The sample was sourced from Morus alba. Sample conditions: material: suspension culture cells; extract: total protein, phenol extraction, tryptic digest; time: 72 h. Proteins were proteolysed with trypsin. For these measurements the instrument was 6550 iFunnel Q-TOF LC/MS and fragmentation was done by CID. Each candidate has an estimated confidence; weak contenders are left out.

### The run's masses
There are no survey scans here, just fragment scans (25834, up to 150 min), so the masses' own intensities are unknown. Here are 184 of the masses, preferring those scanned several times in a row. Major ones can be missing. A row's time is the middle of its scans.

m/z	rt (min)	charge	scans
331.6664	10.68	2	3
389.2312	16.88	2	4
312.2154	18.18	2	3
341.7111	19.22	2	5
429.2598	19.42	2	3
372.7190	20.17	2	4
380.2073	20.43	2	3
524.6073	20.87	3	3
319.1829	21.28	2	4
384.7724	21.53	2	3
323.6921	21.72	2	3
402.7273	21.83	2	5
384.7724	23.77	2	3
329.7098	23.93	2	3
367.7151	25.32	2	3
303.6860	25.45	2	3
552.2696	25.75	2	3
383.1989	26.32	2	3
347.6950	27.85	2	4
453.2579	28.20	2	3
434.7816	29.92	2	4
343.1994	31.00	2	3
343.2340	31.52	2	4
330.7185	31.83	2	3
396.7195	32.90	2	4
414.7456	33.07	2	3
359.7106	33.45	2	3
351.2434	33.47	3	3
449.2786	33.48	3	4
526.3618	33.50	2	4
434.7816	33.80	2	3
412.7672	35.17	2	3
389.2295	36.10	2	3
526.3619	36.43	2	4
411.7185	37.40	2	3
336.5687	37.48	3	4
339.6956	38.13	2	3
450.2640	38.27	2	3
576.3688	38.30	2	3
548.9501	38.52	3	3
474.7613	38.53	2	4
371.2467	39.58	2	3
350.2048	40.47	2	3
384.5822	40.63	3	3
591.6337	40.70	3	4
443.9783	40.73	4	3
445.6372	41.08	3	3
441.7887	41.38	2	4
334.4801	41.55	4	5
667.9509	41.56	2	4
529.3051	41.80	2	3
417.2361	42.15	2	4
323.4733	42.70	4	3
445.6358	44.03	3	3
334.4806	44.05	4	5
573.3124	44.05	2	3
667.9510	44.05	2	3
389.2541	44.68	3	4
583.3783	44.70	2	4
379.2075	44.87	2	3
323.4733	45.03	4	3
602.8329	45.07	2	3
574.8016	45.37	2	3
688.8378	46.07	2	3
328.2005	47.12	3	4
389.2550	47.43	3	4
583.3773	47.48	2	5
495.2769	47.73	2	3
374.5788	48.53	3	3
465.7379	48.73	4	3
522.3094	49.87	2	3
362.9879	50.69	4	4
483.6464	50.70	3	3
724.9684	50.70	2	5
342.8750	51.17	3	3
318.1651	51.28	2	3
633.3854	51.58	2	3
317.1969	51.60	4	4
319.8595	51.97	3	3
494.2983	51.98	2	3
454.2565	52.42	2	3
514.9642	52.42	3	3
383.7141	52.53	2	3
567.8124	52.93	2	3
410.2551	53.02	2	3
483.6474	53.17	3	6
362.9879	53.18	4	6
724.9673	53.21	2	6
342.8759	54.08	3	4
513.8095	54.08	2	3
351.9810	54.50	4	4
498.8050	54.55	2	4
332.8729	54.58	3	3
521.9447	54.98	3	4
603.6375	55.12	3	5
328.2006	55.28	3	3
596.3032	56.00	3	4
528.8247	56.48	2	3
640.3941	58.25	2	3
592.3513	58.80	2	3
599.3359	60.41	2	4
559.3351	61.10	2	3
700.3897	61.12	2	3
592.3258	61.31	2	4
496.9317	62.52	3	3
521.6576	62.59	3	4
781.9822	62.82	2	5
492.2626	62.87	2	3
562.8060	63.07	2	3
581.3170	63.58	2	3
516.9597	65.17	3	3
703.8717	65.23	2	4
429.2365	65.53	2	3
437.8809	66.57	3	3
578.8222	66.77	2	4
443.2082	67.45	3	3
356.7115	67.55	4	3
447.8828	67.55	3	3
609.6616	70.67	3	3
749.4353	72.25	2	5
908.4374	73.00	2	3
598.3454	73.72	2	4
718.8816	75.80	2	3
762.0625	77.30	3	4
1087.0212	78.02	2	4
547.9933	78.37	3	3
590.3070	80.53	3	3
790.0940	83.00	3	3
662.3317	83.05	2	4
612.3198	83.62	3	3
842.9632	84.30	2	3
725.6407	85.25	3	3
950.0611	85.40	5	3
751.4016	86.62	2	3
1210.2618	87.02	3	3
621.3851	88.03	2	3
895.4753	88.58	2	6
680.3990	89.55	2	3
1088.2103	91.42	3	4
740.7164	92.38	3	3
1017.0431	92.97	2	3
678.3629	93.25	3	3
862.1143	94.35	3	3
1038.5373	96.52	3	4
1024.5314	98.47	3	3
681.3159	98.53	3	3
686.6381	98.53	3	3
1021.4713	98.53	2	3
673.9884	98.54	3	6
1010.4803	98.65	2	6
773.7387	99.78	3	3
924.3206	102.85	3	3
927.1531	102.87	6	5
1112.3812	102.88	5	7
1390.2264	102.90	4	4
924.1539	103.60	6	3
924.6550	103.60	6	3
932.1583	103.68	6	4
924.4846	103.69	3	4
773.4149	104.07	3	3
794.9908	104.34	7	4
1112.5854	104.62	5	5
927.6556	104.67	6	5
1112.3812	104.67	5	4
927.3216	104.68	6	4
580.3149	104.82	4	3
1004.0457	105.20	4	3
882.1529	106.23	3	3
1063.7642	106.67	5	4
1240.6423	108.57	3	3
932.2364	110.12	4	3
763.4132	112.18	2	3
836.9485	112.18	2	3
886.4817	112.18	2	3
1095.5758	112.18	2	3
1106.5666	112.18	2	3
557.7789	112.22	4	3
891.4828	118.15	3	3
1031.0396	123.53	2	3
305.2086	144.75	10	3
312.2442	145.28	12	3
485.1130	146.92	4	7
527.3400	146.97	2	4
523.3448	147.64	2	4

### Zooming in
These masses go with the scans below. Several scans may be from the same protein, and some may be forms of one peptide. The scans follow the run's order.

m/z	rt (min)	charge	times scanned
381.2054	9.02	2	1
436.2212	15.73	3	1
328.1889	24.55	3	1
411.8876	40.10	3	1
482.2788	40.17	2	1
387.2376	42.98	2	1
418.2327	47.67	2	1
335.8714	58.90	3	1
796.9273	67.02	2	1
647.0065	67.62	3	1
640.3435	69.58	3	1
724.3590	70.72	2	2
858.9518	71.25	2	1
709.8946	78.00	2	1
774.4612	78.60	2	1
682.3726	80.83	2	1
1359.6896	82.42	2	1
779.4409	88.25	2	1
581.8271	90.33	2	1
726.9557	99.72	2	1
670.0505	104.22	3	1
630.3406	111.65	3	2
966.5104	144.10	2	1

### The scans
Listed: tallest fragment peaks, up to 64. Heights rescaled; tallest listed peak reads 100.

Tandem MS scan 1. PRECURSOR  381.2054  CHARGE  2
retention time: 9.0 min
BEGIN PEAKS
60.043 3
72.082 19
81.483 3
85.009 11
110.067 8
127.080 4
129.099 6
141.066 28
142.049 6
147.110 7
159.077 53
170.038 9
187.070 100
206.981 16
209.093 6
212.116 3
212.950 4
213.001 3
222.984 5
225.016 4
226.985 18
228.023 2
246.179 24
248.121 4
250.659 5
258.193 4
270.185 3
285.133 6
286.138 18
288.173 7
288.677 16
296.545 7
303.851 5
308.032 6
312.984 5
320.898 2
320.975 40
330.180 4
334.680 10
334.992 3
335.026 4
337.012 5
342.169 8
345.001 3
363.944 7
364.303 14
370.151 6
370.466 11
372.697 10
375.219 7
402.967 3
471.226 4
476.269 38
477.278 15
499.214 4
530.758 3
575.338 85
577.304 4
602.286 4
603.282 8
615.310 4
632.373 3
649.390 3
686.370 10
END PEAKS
Leading candidate: GEVTEVK
Assignment confidence: 95%
From: monodehydroascorbate reductase (NADH) (L484_013778, W9QI51, Morus notabilis)
Annotation: 187.070 is b2 | 575.338 is y5 | 159.077 is a2 | 476.269 is y4 | 246.179 is y2 | 72.082 is immonium V | 286.138 is b3 | 686.370 is y6-H2O | 372.697 is p-NH3(2+) | 288.173 is y5(2+) | 375.219 is y3

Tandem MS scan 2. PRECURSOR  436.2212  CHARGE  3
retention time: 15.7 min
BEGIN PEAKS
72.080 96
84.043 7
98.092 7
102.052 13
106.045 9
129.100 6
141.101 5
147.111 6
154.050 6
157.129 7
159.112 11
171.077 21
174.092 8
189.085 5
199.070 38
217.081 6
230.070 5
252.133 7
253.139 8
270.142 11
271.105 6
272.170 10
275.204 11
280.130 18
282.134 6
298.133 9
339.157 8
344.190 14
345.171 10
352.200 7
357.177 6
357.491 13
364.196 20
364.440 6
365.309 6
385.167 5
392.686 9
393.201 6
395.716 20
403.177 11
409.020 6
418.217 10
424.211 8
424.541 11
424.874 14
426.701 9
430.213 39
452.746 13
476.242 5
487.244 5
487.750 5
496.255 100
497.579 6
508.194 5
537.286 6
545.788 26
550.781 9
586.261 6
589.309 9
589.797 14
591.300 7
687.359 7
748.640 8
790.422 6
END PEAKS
Leading candidate: ESVSKSLADENK
Assignment confidence: 95%
From: a variant or close relative of Glutathione S-transferase (L484_002960, W9RU43, Morus notabilis)
Annotation: 496.255 is y9(2+) | 72.080 is immonium V | 430.213 is p-H2O(3+) | 199.070 is b2-H2O | 545.788 is y10(2+) | 364.196 is y10(3+) | 452.746 is y8(2+) | 403.177 is b4 | 345.171 is y6(2+) | 298.133 is b3-H2O | 589.309 is y11(2+) | 84.043 is immonium E-H2O | 537.286 is y10-NH3(2+) | 129.100 is y1-H2O | 147.111 is y1 | 393.201 is b8-NH3(2+) | 217.081 is b2 | 487.750 is y9-NH3(2+) | 385.167 is b4-H2O | 487.244 is y9-H2O(2+) | 189.085 is a2

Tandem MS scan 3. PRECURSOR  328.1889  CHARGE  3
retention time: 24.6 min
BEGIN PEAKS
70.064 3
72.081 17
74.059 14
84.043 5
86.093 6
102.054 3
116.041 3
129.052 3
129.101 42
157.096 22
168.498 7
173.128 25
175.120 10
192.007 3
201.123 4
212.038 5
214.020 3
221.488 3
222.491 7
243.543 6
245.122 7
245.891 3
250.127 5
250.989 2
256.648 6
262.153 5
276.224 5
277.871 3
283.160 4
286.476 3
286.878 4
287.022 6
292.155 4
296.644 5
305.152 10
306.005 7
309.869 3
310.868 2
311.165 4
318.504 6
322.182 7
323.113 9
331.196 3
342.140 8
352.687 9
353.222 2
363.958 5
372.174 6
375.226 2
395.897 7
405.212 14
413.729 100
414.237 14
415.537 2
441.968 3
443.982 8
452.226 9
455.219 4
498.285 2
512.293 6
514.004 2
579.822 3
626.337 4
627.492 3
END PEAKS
Leading candidate: GVSLNHISR
Assignment confidence: 75%
Lower-ranked matches: something else, probability 25%
From: VOC domain-containing protein (L484_005419, W9R0U6, Morus notabilis), if the peptide is right
Annotation: 413.729 is y7(2+) | 129.101 is a2 | 173.128 is int(SL-CO) | 157.096 is b2 | 72.081 is immonium V | 414.237 is int(VSLN) | 405.212 is y7-NH3(2+) | 175.120 is y1 | 352.687 is b7-NH3(2+) | 452.226 is int(SLNH) | 245.122 is y2-NH3 | 322.182 is p-H2O(3+) | 256.648 is y4(2+) | 86.093 is immonium L/I | 512.293 is y4 | 262.153 is y2 | 201.123 is int(SL) | 626.337 is y5

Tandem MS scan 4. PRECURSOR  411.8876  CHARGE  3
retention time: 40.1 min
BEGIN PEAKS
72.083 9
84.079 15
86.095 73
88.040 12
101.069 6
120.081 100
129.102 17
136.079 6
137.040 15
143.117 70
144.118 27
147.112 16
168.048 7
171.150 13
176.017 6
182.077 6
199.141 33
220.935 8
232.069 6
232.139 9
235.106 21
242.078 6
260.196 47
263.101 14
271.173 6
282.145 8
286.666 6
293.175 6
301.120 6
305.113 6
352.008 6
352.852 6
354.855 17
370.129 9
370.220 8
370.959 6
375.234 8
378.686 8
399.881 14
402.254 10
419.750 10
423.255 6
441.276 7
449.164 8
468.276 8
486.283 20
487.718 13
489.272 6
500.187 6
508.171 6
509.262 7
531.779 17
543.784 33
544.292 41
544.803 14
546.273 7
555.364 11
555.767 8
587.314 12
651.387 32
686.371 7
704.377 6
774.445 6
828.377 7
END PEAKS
Leading candidate: FDDEIKPELK
Assignment confidence: 90%
From: Peptidyl-prolyl cis-trans isomerase (L484_019172, W9QUP4, Morus notabilis)
Annotation: 120.081 is immonium F | 86.095 is immonium L/I | 260.196 is y2 | 543.784 is y9(2+) | 235.106 is a2 | 486.283 is y4 | 129.102 is y1-H2O | 147.112 is y1 | 84.079 is immonium K-NH3 | 263.101 is b2 | 487.718 is b8(2+) | 419.750 is y7-H2O(2+) | 468.276 is y4-H2O | 828.377 is b7-NH3

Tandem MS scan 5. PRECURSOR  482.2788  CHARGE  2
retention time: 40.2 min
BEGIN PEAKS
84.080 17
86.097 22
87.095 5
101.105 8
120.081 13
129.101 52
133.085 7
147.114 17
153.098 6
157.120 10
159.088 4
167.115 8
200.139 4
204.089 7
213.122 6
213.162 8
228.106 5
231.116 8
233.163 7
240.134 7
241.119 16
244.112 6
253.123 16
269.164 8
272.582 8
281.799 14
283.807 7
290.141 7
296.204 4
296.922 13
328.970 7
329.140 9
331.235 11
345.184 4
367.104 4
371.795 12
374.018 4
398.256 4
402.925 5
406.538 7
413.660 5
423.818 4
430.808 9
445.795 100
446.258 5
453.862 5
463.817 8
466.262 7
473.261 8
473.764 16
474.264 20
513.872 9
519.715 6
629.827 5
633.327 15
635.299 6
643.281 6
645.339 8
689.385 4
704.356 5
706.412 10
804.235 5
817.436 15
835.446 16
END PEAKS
Leading candidate: KEFLDALK
Assignment confidence: 90%
From: a variant or close relative of Glutathione S-transferase (L484_002960, W9RU43, Morus notabilis)
Annotation: 129.101 is y1-H2O | 86.097 is immonium L/I | 84.080 is immonium K-NH3 | 147.114 is y1 | 473.764 is p-NH3(2+) | 241.119 is b2-NH3 | 835.446 is y7 | 633.327 is b5 | 817.436 is b7 | 120.081 is immonium F | 331.235 is y3 | 706.412 is y6 | 240.134 is b2-H2O | 446.258 is y4 | 704.356 is b6 | 689.385 is y6-NH3

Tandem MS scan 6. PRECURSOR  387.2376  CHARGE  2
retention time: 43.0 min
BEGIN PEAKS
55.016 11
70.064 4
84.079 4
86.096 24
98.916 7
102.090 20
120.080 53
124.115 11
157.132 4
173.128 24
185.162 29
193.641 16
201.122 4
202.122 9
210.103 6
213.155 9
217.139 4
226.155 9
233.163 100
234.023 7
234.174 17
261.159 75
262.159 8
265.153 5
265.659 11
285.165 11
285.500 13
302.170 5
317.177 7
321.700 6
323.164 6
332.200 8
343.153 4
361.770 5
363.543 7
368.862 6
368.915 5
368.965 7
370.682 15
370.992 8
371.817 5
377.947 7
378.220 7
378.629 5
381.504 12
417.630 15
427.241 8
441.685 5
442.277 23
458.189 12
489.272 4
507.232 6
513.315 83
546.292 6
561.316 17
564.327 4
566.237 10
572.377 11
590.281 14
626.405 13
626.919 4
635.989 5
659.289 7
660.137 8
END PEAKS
Leading candidate: FLAGRPL
Assignment confidence: 65%
Lower-ranked matches: something else, probability 35%
From: Serine carboxypeptidase-like 20 (L484_007450, W9R7K7, Morus notabilis), if the peptide is right
Annotation: 233.163 is a2 | 513.315 is y5 | 261.159 is b2 | 120.080 is immonium F | 86.096 is immonium L/I | 442.277 is y4 | 626.405 is y6 | 285.165 is int(AGR) | 332.200 is b3 | 70.064 is immonium P

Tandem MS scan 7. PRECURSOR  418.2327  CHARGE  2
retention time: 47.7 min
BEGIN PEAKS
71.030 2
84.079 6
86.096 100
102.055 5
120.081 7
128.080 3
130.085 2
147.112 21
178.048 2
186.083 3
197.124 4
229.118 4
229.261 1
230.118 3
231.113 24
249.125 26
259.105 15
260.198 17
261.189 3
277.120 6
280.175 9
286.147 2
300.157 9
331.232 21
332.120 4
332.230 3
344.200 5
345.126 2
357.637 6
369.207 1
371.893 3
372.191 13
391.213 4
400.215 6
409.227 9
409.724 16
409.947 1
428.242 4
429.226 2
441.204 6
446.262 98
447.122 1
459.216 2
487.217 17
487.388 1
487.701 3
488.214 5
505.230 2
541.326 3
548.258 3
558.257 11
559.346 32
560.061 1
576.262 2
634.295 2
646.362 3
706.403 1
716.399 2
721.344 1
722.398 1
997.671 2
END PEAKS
Relative to scan 5, this peptide measures about 128.09 Da lighter. The peaks in common include scan 5's y1, y3, y4 and y6. Moved by the same mass: that scan's b5 to 505.230 (b4 here), b6 to 576.262 (b5 here).
Leading candidate: EFLDALK
Assignment confidence: 99%
From: a variant or close relative of Glutathione S-transferase (L484_002960, W9RU43, Morus notabilis)
Annotation: 86.096 is immonium L/I | 446.262 is y4 | 559.346 is y5 | 249.125 is a2 | 331.232 is y3 | 147.112 is y1 | 487.217 is b4-H2O | 260.198 is y2 | 409.724 is p-NH3(2+) | 259.105 is b2-H2O | 372.191 is b3-H2O | 558.257 is b5-H2O | 409.227 is p-H2O(2+) | 280.175 is y5(2+) | 300.157 is int(LDA) | 120.081 is immonium F | 277.120 is b2 | 102.055 is a1 | 229.118 is int(LD) | 428.242 is y4-H2O | 541.326 is y5-H2O | 505.230 is b4 | 576.262 is b5 | 130.085 is y1-NH3 | 706.403 is y6

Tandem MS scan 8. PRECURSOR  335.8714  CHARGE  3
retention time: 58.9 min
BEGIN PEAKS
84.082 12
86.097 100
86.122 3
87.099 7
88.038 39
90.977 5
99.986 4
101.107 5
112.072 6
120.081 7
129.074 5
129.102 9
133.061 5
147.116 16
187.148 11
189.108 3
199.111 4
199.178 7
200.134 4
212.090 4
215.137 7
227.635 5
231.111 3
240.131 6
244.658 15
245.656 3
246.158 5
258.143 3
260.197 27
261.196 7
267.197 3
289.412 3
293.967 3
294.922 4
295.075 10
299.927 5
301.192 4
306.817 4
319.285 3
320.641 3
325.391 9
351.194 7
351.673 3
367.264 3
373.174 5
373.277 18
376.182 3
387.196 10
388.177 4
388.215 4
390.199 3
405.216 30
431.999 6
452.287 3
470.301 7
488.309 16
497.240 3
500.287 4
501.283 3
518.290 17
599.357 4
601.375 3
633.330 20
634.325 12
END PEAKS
Leading candidate: KEFIDILK
Assignment confidence: 95%
From: Glutathione S-transferase (L484_002960, W9RU43, Morus notabilis)
Annotation: 86.097 is immonium L/I | 88.038 is immonium D | 405.216 is b3 | 260.197 is y2 | 633.330 is b5 | 373.277 is y3 | 518.290 is b4 | 488.309 is y4 | 244.658 is y4(2+) | 84.082 is immonium K-NH3 | 387.196 is b3-H2O | 129.102 is y1-H2O | 87.099 is immonium L/I M+1 | 120.081 is immonium F | 470.301 is y4-H2O | 240.131 is b2-H2O | 101.107 is a1 | 500.287 is b4-H2O | 258.143 is b2

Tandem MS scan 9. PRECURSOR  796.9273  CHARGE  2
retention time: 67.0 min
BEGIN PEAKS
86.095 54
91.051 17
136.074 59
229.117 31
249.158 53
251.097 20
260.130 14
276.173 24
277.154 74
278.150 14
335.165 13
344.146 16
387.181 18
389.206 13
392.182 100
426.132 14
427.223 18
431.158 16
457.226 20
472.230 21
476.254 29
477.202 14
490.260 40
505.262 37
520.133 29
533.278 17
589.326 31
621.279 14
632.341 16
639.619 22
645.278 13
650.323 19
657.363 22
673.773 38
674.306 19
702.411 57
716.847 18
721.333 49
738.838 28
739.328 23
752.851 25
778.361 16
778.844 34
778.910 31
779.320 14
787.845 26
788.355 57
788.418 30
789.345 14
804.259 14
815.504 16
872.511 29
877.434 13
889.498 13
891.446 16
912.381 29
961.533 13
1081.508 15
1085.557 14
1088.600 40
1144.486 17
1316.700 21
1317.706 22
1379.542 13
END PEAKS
Leading candidate: YLDLDTGIIVTNQK
Assignment confidence: 99%
From: 3'(2'),5'-bisphosphate nucleotidase (L484_020691, W9QUB9, Morus notabilis)
Annotation: 392.182 is b3 | 277.154 is b2 | 136.074 is immonium Y | 702.411 is y6 | 86.095 is immonium L/I | 249.158 is a2 | 721.333 is b6 | 490.260 is y4 | 1088.600 is y10 | 505.262 is b4 | 229.117 is int(LD) | 589.326 is y5 | 788.418 is p-NH3(2+) | 872.511 is y8 | 1317.706 is y12 M+1 | 1316.700 is y12 | 457.226 is int(LDLD) | 344.146 is int(DLD) | 891.446 is b8 | 815.504 is y7 | 778.361 is b7

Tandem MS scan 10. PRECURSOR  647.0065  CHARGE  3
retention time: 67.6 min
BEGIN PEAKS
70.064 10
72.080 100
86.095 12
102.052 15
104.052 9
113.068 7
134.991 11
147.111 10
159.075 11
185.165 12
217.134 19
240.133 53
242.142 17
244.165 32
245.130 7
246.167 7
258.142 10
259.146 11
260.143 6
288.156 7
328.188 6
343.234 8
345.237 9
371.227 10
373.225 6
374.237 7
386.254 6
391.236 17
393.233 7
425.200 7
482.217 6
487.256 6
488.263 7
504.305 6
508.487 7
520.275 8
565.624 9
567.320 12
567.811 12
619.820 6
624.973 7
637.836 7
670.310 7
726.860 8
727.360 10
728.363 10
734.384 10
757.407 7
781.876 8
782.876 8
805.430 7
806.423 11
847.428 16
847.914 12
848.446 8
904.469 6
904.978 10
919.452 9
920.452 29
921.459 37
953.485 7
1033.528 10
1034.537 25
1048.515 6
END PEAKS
Leading candidate: MLLQLEQEC[Carbamidomethyl]LDVYKR as its M+1 isotope
Assignment confidence: 25%
Lower-ranked matches: something else, probability 75%
From: 65-kDa microtubule-associated protein 1 (L484_012448, W9R8X5, Morus notabilis), if the peptide is right
Annotation: 72.080 is immonium V | 217.134 is a2 | 847.428 is y13(2+) | 86.095 is immonium L/I | 727.360 is y11(2+) M+1 | 104.052 is immonium M | 781.876 is y12-H2O(2+) | 726.860 is y11(2+) | 245.130 is b2 | 953.485 is y7 | 670.310 is y10(2+)

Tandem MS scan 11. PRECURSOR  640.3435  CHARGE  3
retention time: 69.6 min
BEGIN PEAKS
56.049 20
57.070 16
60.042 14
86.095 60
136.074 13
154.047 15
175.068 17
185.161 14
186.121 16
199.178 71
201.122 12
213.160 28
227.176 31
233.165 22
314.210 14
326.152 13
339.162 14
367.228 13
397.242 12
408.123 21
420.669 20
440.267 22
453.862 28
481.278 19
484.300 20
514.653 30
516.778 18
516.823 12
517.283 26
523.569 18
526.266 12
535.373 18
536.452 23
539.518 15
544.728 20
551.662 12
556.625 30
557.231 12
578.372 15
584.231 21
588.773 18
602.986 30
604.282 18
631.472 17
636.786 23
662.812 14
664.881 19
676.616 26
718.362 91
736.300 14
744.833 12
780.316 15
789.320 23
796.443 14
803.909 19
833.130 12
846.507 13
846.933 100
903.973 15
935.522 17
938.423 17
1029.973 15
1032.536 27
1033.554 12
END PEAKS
Leading candidate: none found

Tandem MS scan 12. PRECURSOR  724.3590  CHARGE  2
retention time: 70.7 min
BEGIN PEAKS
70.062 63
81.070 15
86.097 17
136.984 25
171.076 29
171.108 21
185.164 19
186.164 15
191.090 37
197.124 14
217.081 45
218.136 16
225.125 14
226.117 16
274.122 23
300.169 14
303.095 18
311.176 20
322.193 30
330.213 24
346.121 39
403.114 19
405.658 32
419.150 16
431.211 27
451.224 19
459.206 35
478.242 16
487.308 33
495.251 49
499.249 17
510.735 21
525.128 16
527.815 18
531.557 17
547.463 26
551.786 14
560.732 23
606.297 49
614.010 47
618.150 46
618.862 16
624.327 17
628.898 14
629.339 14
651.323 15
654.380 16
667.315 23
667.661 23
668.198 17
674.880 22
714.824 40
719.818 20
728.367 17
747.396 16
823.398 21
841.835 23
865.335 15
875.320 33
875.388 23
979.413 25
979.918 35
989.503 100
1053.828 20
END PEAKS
Leading candidate: unidentified

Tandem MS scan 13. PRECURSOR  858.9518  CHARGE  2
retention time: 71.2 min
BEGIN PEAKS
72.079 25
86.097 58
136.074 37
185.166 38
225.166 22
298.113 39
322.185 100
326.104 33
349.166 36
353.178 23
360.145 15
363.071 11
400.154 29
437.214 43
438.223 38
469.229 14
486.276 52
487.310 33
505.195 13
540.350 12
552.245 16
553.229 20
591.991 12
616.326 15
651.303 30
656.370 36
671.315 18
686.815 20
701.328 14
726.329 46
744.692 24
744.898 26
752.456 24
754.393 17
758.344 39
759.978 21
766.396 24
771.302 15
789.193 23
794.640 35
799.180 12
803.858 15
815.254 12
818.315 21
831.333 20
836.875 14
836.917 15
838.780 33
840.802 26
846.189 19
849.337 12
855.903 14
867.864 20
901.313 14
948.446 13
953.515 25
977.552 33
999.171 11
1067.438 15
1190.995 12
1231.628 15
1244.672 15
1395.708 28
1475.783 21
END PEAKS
Leading candidate: LRTDEIPQIVN[Deamidated]DFR
Assignment confidence: 35%
Lower-ranked matches: something else, probability 65%
From: Putative 12-oxophytodienoate reductase 11 (L484_014299, W9S0R4, Morus notabilis) (or a close relative), if the peptide is right
Annotation: 322.185 is y2 | 86.097 is immonium L/I | 486.276 is b4 | 437.214 is y3 | 438.223 is y7-NH3(2+) | 651.303 is y5 | 1395.708 is b12 | 72.079 is immonium V | 953.515 is b8 | 552.245 is y4 | 616.326 is y10(2+) | 1231.628 is y10

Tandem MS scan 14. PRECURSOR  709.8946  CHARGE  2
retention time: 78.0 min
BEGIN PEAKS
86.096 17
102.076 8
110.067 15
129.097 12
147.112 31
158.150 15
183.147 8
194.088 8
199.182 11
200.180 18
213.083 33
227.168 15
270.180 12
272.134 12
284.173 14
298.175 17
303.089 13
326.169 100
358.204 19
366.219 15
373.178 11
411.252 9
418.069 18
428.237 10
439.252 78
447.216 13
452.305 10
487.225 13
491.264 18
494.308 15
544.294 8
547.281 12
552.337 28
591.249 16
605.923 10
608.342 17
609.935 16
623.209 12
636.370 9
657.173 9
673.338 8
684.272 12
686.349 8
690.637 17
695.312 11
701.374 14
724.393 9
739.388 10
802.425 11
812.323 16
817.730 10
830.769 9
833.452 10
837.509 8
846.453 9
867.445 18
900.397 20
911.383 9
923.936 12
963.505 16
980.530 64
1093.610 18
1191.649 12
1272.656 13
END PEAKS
Leading candidate: [Formyl]-SPLLLQMNPIHK
Assignment confidence: 85%
Lower-ranked matches: something else, probability 15%
From: Glutathione S-transferase (L484_002960, W9RU43, Morus notabilis)
Annotation: 326.169 is b3 | 439.252 is b4 | 980.530 is y8 | 213.083 is b2 | 147.112 is y1 | 552.337 is b5 | 1093.610 is y9 | 867.445 is y7 | 298.175 is a3 | 608.342 is y5 | 86.096 is immonium L/I | 963.505 is y8-NH3 | 494.308 is y4 | 284.173 is y2 | 701.374 is p-NH3(2+) | 1272.656 is b11 | 739.388 is y6

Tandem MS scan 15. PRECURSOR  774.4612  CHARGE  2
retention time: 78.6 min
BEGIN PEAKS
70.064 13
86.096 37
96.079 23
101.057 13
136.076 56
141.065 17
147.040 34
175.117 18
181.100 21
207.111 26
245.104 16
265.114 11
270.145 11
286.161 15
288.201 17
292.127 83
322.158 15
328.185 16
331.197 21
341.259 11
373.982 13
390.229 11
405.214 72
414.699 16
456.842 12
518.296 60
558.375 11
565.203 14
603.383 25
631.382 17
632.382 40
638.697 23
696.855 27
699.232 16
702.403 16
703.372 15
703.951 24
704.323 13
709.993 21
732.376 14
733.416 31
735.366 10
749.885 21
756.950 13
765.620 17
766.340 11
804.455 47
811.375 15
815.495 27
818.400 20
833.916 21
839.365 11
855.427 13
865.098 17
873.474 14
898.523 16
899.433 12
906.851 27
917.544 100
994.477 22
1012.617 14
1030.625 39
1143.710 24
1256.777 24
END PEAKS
Leading candidate: YQILIIATGSTVIR
Assignment confidence: 99%
From: monodehydroascorbate reductase (NADH) (L484_013778, W9QI51, Morus notabilis)
Annotation: 917.544 is y9 | 292.127 is b2 | 405.214 is b3 | 518.296 is b4 | 136.076 is immonium Y | 804.455 is y8 | 632.382 is y6 | 1030.625 is y10 | 86.096 is immonium L/I | 733.416 is y7 | 815.495 is b7 | 603.383 is a5 | 1256.777 is y12 | 1143.710 is y11 | 175.117 is y1 | 631.382 is b5 | 288.201 is y2 | 898.523 is b8-H2O | 1012.617 is y10-H2O

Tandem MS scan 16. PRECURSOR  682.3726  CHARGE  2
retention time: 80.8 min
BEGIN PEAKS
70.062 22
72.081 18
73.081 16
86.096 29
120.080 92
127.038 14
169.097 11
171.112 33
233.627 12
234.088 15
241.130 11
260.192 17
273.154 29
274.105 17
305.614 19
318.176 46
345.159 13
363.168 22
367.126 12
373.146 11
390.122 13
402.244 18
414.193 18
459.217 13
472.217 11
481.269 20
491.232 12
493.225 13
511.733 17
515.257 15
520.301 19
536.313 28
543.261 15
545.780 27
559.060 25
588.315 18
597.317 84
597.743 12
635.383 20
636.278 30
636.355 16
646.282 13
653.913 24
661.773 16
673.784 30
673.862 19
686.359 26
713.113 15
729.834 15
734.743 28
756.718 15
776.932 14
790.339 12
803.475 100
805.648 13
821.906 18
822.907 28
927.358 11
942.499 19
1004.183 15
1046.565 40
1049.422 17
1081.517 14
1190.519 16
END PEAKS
Leading candidate: GLFN[Deamidated]GAPAVITFR
Assignment confidence: 50%
Lower-ranked matches: something else, probability 50%
From: Translocon-associated protein subunit beta (L484_008714, W9R8U7, Morus notabilis), if the peptide is right
Annotation: 803.475 is y7 | 120.080 is immonium F | 597.317 is y11(2+) | 318.176 is b3 | 1046.565 is y10 | 171.112 is b2 | 86.096 is immonium L/I | 536.313 is y4 | 635.383 is y5 | 673.862 is p-NH3(2+) | 72.081 is immonium V | 588.315 is y11-H2O(2+) | 402.244 is y7(2+) | 543.261 is b6-H2O | 169.097 is int(AP) | 472.217 is b5-H2O

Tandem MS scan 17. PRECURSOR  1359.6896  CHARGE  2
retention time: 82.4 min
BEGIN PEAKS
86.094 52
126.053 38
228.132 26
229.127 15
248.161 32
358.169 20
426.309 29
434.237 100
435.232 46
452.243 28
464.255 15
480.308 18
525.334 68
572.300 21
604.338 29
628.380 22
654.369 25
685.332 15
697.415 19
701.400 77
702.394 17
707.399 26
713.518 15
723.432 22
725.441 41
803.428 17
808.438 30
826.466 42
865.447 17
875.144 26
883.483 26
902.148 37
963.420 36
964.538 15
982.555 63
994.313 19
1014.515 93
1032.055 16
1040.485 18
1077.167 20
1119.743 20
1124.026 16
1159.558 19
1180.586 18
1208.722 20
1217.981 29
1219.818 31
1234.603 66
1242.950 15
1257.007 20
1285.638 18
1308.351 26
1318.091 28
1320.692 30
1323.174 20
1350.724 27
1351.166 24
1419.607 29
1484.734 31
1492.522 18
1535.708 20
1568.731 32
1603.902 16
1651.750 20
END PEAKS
Leading candidate: GGLLIAEATGVSDTAQGYPDTPGIWTK
Assignment confidence: 99%
From: Putative 12-oxophytodienoate reductase 11 (L484_014299, W9S0R4, Morus notabilis)
Annotation: 434.237 is y3 | 1014.515 is y9 | 701.400 is y6 | 525.334 is b6 | 1234.603 is y11 | 982.555 is b11 | 86.094 is immonium L/I | 826.466 is b9 | 248.161 is y2 | 1484.734 is b16 | 808.438 is b9-H2O | 604.338 is y5 | 883.483 is b10 | 707.399 is b8-H2O | 228.132 is b3 | 654.369 is b7 | 1351.166 is p-NH3(2+) | 358.169 is int(TAQG) | 1159.558 is y10-H2O | 1285.638 is b14 | 1180.586 is y23-H2O(2+) | 1124.026 is y22-H2O(2+) | 964.538 is b11-H2O

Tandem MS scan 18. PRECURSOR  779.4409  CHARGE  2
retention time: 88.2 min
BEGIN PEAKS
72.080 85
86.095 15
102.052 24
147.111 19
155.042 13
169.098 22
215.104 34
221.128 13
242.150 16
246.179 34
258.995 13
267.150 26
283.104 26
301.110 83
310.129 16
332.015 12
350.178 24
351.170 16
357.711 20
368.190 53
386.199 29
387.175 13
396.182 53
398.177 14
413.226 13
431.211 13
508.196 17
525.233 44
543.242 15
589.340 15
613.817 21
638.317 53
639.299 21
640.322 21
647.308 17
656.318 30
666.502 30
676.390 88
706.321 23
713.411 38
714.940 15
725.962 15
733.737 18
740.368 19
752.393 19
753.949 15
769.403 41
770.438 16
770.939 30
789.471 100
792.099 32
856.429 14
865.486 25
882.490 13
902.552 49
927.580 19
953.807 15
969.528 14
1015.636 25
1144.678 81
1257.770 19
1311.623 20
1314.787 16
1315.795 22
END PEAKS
Leading candidate: ENGIELILSTEIVK
Assignment confidence: 99%
From: monodehydroascorbate reductase (NADH) (L484_013778, W9QI51, Morus notabilis)
Annotation: 789.471 is y7 | 676.390 is y6 | 72.080 is immonium V | 301.110 is b3 | 1144.678 is y10 | 396.182 is b4-H2O | 638.317 is b6-H2O | 902.552 is y8 | 525.233 is b5-H2O | 769.403 is b7 | 246.179 is y2 | 770.939 is p-NH3(2+) | 656.318 is b6 | 283.104 is b3-H2O | 1015.636 is y9 | 1315.795 is y12 M+1 | 639.299 is b6-NH3 | 147.111 is y1 | 1257.770 is y11 | 752.393 is b7-NH3 | 770.438 is p-H2O(2+) | 1314.787 is y12 | 86.095 is immonium L/I | 543.242 is b5 | 969.528 is b9 | 882.490 is b8 | 431.211 is int(LSTE)

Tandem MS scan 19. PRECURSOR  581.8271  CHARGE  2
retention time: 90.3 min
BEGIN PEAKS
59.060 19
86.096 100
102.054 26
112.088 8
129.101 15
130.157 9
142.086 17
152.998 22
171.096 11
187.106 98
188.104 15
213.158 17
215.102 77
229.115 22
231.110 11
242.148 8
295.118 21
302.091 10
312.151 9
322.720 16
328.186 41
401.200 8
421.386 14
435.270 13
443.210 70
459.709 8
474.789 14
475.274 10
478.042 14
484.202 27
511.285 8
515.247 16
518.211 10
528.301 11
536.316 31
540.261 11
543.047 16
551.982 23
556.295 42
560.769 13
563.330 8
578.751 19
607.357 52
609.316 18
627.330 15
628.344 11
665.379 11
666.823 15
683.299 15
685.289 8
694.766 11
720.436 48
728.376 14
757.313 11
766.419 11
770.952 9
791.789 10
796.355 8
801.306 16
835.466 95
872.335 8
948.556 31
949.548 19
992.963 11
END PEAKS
Leading candidate: DVLDIATIFR
Assignment confidence: 99%
From: ACT domain-containing protein (L484_011796, W9S3U2, Morus notabilis)
Annotation: 86.096 is immonium L/I | 187.106 is a2 | 835.466 is y7 | 215.102 is b2 | 443.210 is b4 | 607.357 is y5 | 720.436 is y6 | 556.295 is b5 | 328.186 is b3 | 536.316 is y4 | 948.556 is y8 | 229.115 is int(LD) | 609.316 is b6-H2O | 213.158 is int(VL) | 627.330 is b6 | 728.376 is b7 | 435.270 is y3 | 528.301 is a5 | 401.200 is int(DIAT) | 112.088 is immonium R-NH3

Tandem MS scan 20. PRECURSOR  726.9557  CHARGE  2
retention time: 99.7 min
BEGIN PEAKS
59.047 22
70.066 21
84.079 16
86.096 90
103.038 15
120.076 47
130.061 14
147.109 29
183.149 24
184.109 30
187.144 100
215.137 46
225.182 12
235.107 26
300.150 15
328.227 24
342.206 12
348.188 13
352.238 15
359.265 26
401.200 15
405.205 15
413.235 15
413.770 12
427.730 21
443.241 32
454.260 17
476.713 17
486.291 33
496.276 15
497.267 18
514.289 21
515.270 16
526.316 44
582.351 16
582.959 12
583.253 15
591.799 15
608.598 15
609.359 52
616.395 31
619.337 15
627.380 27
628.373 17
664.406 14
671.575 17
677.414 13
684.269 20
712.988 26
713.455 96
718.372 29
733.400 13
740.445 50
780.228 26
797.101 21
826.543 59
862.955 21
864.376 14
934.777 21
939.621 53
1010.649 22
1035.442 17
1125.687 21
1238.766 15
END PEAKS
Leading candidate: TLLDALIPASVVLK
Assignment confidence: 99%
From: Putative 3,4-dihydroxy-2-butanone kinase (L484_011342, W9R970, Morus notabilis)
Annotation: 187.144 is a2 | 713.455 is y7 | 86.096 is immonium L/I | 826.543 is y8 | 939.621 is y9 | 609.359 is b6-H2O | 740.445 is b7 | 215.137 is b2 | 486.291 is a5 | 443.241 is b4 | 616.395 is y6 | 627.380 is b6 | 359.265 is y3 | 328.227 is b3 | 1010.649 is y10 | 70.066 is immonium P | 514.289 is b5 | 1125.687 is y11 | 1238.766 is y12 | 496.276 is b5-H2O | 413.770 is y8(2+)

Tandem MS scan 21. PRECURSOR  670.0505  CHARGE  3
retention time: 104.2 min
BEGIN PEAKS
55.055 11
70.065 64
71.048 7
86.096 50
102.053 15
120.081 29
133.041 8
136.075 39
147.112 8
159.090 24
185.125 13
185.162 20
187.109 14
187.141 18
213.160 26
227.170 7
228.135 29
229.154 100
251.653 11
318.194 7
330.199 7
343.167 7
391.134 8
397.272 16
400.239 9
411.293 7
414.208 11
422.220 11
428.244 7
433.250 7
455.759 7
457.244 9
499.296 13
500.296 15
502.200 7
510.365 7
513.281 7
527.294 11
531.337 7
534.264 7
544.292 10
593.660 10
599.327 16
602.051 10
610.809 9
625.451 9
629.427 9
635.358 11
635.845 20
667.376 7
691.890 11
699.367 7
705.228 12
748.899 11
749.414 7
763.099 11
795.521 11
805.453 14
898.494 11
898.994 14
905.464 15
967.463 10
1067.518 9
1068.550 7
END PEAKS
Leading candidate: VIWLNLPSAFSLHLIER
Assignment confidence: 90%
From: VOC domain-containing protein (L484_005419, W9R0U6, Morus notabilis)
Annotation: 70.065 is immonium P | 86.096 is immonium L/I | 120.081 is immonium F | 213.160 is b2 | 159.090 is immonium W | 185.162 is a2 | 599.327 is y15(3+) | 898.994 is y15(2+) M+1 | 805.453 is y14(2+) | 691.890 is y12(2+) | 635.358 is y11(2+) | 527.294 is int(IWLN) | 898.494 is y15(2+) | 667.376 is y5

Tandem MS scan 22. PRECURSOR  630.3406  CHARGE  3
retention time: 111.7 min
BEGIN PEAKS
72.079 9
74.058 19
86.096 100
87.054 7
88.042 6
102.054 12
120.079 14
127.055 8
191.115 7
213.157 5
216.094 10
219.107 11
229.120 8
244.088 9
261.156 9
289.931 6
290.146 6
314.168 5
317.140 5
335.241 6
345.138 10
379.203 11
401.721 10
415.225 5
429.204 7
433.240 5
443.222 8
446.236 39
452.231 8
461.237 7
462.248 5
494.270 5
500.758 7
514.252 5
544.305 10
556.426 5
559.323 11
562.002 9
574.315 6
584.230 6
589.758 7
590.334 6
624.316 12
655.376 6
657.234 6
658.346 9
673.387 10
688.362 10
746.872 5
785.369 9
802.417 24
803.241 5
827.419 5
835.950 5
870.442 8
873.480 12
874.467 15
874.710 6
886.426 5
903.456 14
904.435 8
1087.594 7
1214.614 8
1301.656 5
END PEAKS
Leading candidate: FALEIVEAITNEIGVDR
Assignment confidence: 99%
From: Putative 12-oxophytodienoate reductase 11 (L484_014299, W9S0R4, Morus notabilis)
Annotation: 86.096 is immonium L/I | 446.236 is y4 | 802.417 is y7 | 120.079 is immonium F | 903.456 is y8 | 102.054 is immonium E | 873.480 is b8 | 559.323 is y5 | 673.387 is b6 | 688.362 is y6 | 345.138 is int(TNE) | 785.369 is y7-NH3 | 658.346 is y12(2+) | 72.079 is immonium V | 229.120 is int(VE) | 443.222 is b4-H2O | 452.231 is y8(2+) | 461.237 is b4 | 87.054 is immonium N | 191.115 is a2 | 1087.594 is b10 | 429.204 is y4-NH3 | 655.376 is b6-H2O | 574.315 is b5 | 290.146 is y2 | 835.950 is y15(2+) | 886.426 is y8-NH3

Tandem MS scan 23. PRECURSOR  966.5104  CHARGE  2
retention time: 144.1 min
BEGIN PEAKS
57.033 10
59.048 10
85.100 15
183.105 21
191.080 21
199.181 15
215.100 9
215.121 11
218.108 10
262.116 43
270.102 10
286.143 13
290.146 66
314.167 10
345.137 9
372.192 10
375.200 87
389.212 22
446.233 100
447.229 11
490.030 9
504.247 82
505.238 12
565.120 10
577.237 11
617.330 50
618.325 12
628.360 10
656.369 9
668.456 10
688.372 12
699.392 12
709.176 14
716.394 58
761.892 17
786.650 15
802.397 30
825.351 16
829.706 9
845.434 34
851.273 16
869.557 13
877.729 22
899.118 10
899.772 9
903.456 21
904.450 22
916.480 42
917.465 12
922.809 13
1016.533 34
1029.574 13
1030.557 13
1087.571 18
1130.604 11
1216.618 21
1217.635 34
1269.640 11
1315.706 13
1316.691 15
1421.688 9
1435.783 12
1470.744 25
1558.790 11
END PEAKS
Against scan 22, the neutral mass is about 43.01 Da heavier. The peaks in common include that scan's y2, y4, y6 and y8. Moved by the same mass: scan 22's b4 to 504.247, b5 to 617.330, b6 to 716.394, b8 to 916.480, b10 to 1130.604.
Leading candidate: [Carbamyl]-FALEIVEAITNEIGVDR
Assignment confidence: 90%
From: Putative 12-oxophytodienoate reductase 11 (L484_014299, W9S0R4, Morus notabilis)
Annotation: 446.233 is y4 | 375.200 is b3 | 504.247 is b4 | 290.146 is y2 | 716.394 is b6 | 617.330 is b5 | 262.116 is b2 | 916.480 is b8 | 845.434 is b7 | 1016.533 is y9 | 802.397 is y7 | 389.212 is y3 | 1216.618 is y11 | 191.080 is b1 | 903.456 is y8 | 1087.571 is y10 | 1315.706 is y12 | 1029.574 is b9 | 688.372 is y6 | 1130.604 is b10 | 372.192 is y3-NH3 | 345.137 is int(TNE) | 215.100 is int(VD)

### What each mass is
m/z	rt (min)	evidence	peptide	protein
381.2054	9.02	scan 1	GEVTEVK	monodehydroascorbate reductase (NADH) (W9QI51)
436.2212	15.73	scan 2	ESVSKSLADENK	a variant or close relative of Glutathione S-transferase (W9RU43)
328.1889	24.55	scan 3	GVSLNHISR (uncertain)	VOC domain-containing protein (W9R0U6), if the peptide is right
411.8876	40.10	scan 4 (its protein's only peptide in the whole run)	FDDEIKPELK	Peptidyl-prolyl cis-trans isomerase (W9QUP4) (rests on one peptide)
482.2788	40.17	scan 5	KEFLDALK	a variant or close relative of Glutathione S-transferase (W9RU43)
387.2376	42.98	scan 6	FLAGRPL (uncertain)	Serine carboxypeptidase-like 20 (W9R7K7), if the peptide is right
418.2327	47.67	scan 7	EFLDALK	a variant or close relative of Glutathione S-transferase (W9RU43)
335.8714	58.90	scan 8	KEFIDILK	Glutathione S-transferase (W9RU43)
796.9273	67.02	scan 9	YLDLDTGIIVTNQK	3'(2'),5'-bisphosphate nucleotidase (W9QUB9)
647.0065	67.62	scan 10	MLLQLEQEC[Carbamidomethyl]LDVYKR as its M+1 isotope (only a guess)	65-kDa microtubule-associated protein 1 (W9R8X5), if the peptide is right
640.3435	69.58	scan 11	unlabelled	-
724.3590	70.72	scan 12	unlabelled	-
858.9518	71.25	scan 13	LRTDEIPQIVN[Deamidated]DFR (only a guess)	Putative 12-oxophytodienoate reductase 11 (W9S0R4) (or a close relative), if the peptide is right
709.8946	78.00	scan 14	[Formyl]-SPLLLQMNPIHK	Glutathione S-transferase (W9RU43)
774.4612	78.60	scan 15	YQILIIATGSTVIR	monodehydroascorbate reductase (NADH) (W9QI51)
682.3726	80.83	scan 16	GLFN[Deamidated]GAPAVITFR (uncertain)	Translocon-associated protein subunit beta (W9R8U7), if the peptide is right
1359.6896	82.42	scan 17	GGLLIAEATGVSDTAQGYPDTPGIWTK	Putative 12-oxophytodienoate reductase 11 (W9S0R4)
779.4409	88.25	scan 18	ENGIELILSTEIVK	monodehydroascorbate reductase (NADH) (W9QI51)
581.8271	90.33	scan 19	DVLDIATIFR	ACT domain-containing protein (W9S3U2)
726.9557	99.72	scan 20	TLLDALIPASVVLK	Putative 3,4-dihydroxy-2-butanone kinase (W9R970)
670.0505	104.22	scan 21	VIWLNLPSAFSLHLIER	VOC domain-containing protein (W9R0U6)
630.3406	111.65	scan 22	FALEIVEAITNEIGVDR	Putative 12-oxophytodienoate reductase 11 (W9S0R4)
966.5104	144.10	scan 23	[Carbamyl]-FALEIVEAITNEIGVDR	Putative 12-oxophytodienoate reductase 11 (W9S0R4)

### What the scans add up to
- Scans 1, 15 and 18: 3 peptides of monodehydroascorbate reductase (NADH) (L484_013778, W9QI51, Morus notabilis). These scans cover residues 84-97, 115-128 and 237-243 of its 462 residues.
- Scans 2, 5, 7, 8 and 14: 5 peptides of Glutathione S-transferase (L484_002960, W9RU43, Morus notabilis) or of its close relatives.
- Scans 17, 22 and 23: 2 peptides of Putative 12-oxophytodienoate reductase 11 (L484_014299, W9S0R4, Morus notabilis). These scans cover residues 57-83 and 215-231 of its 372 residues. Scan 13 may belong here too.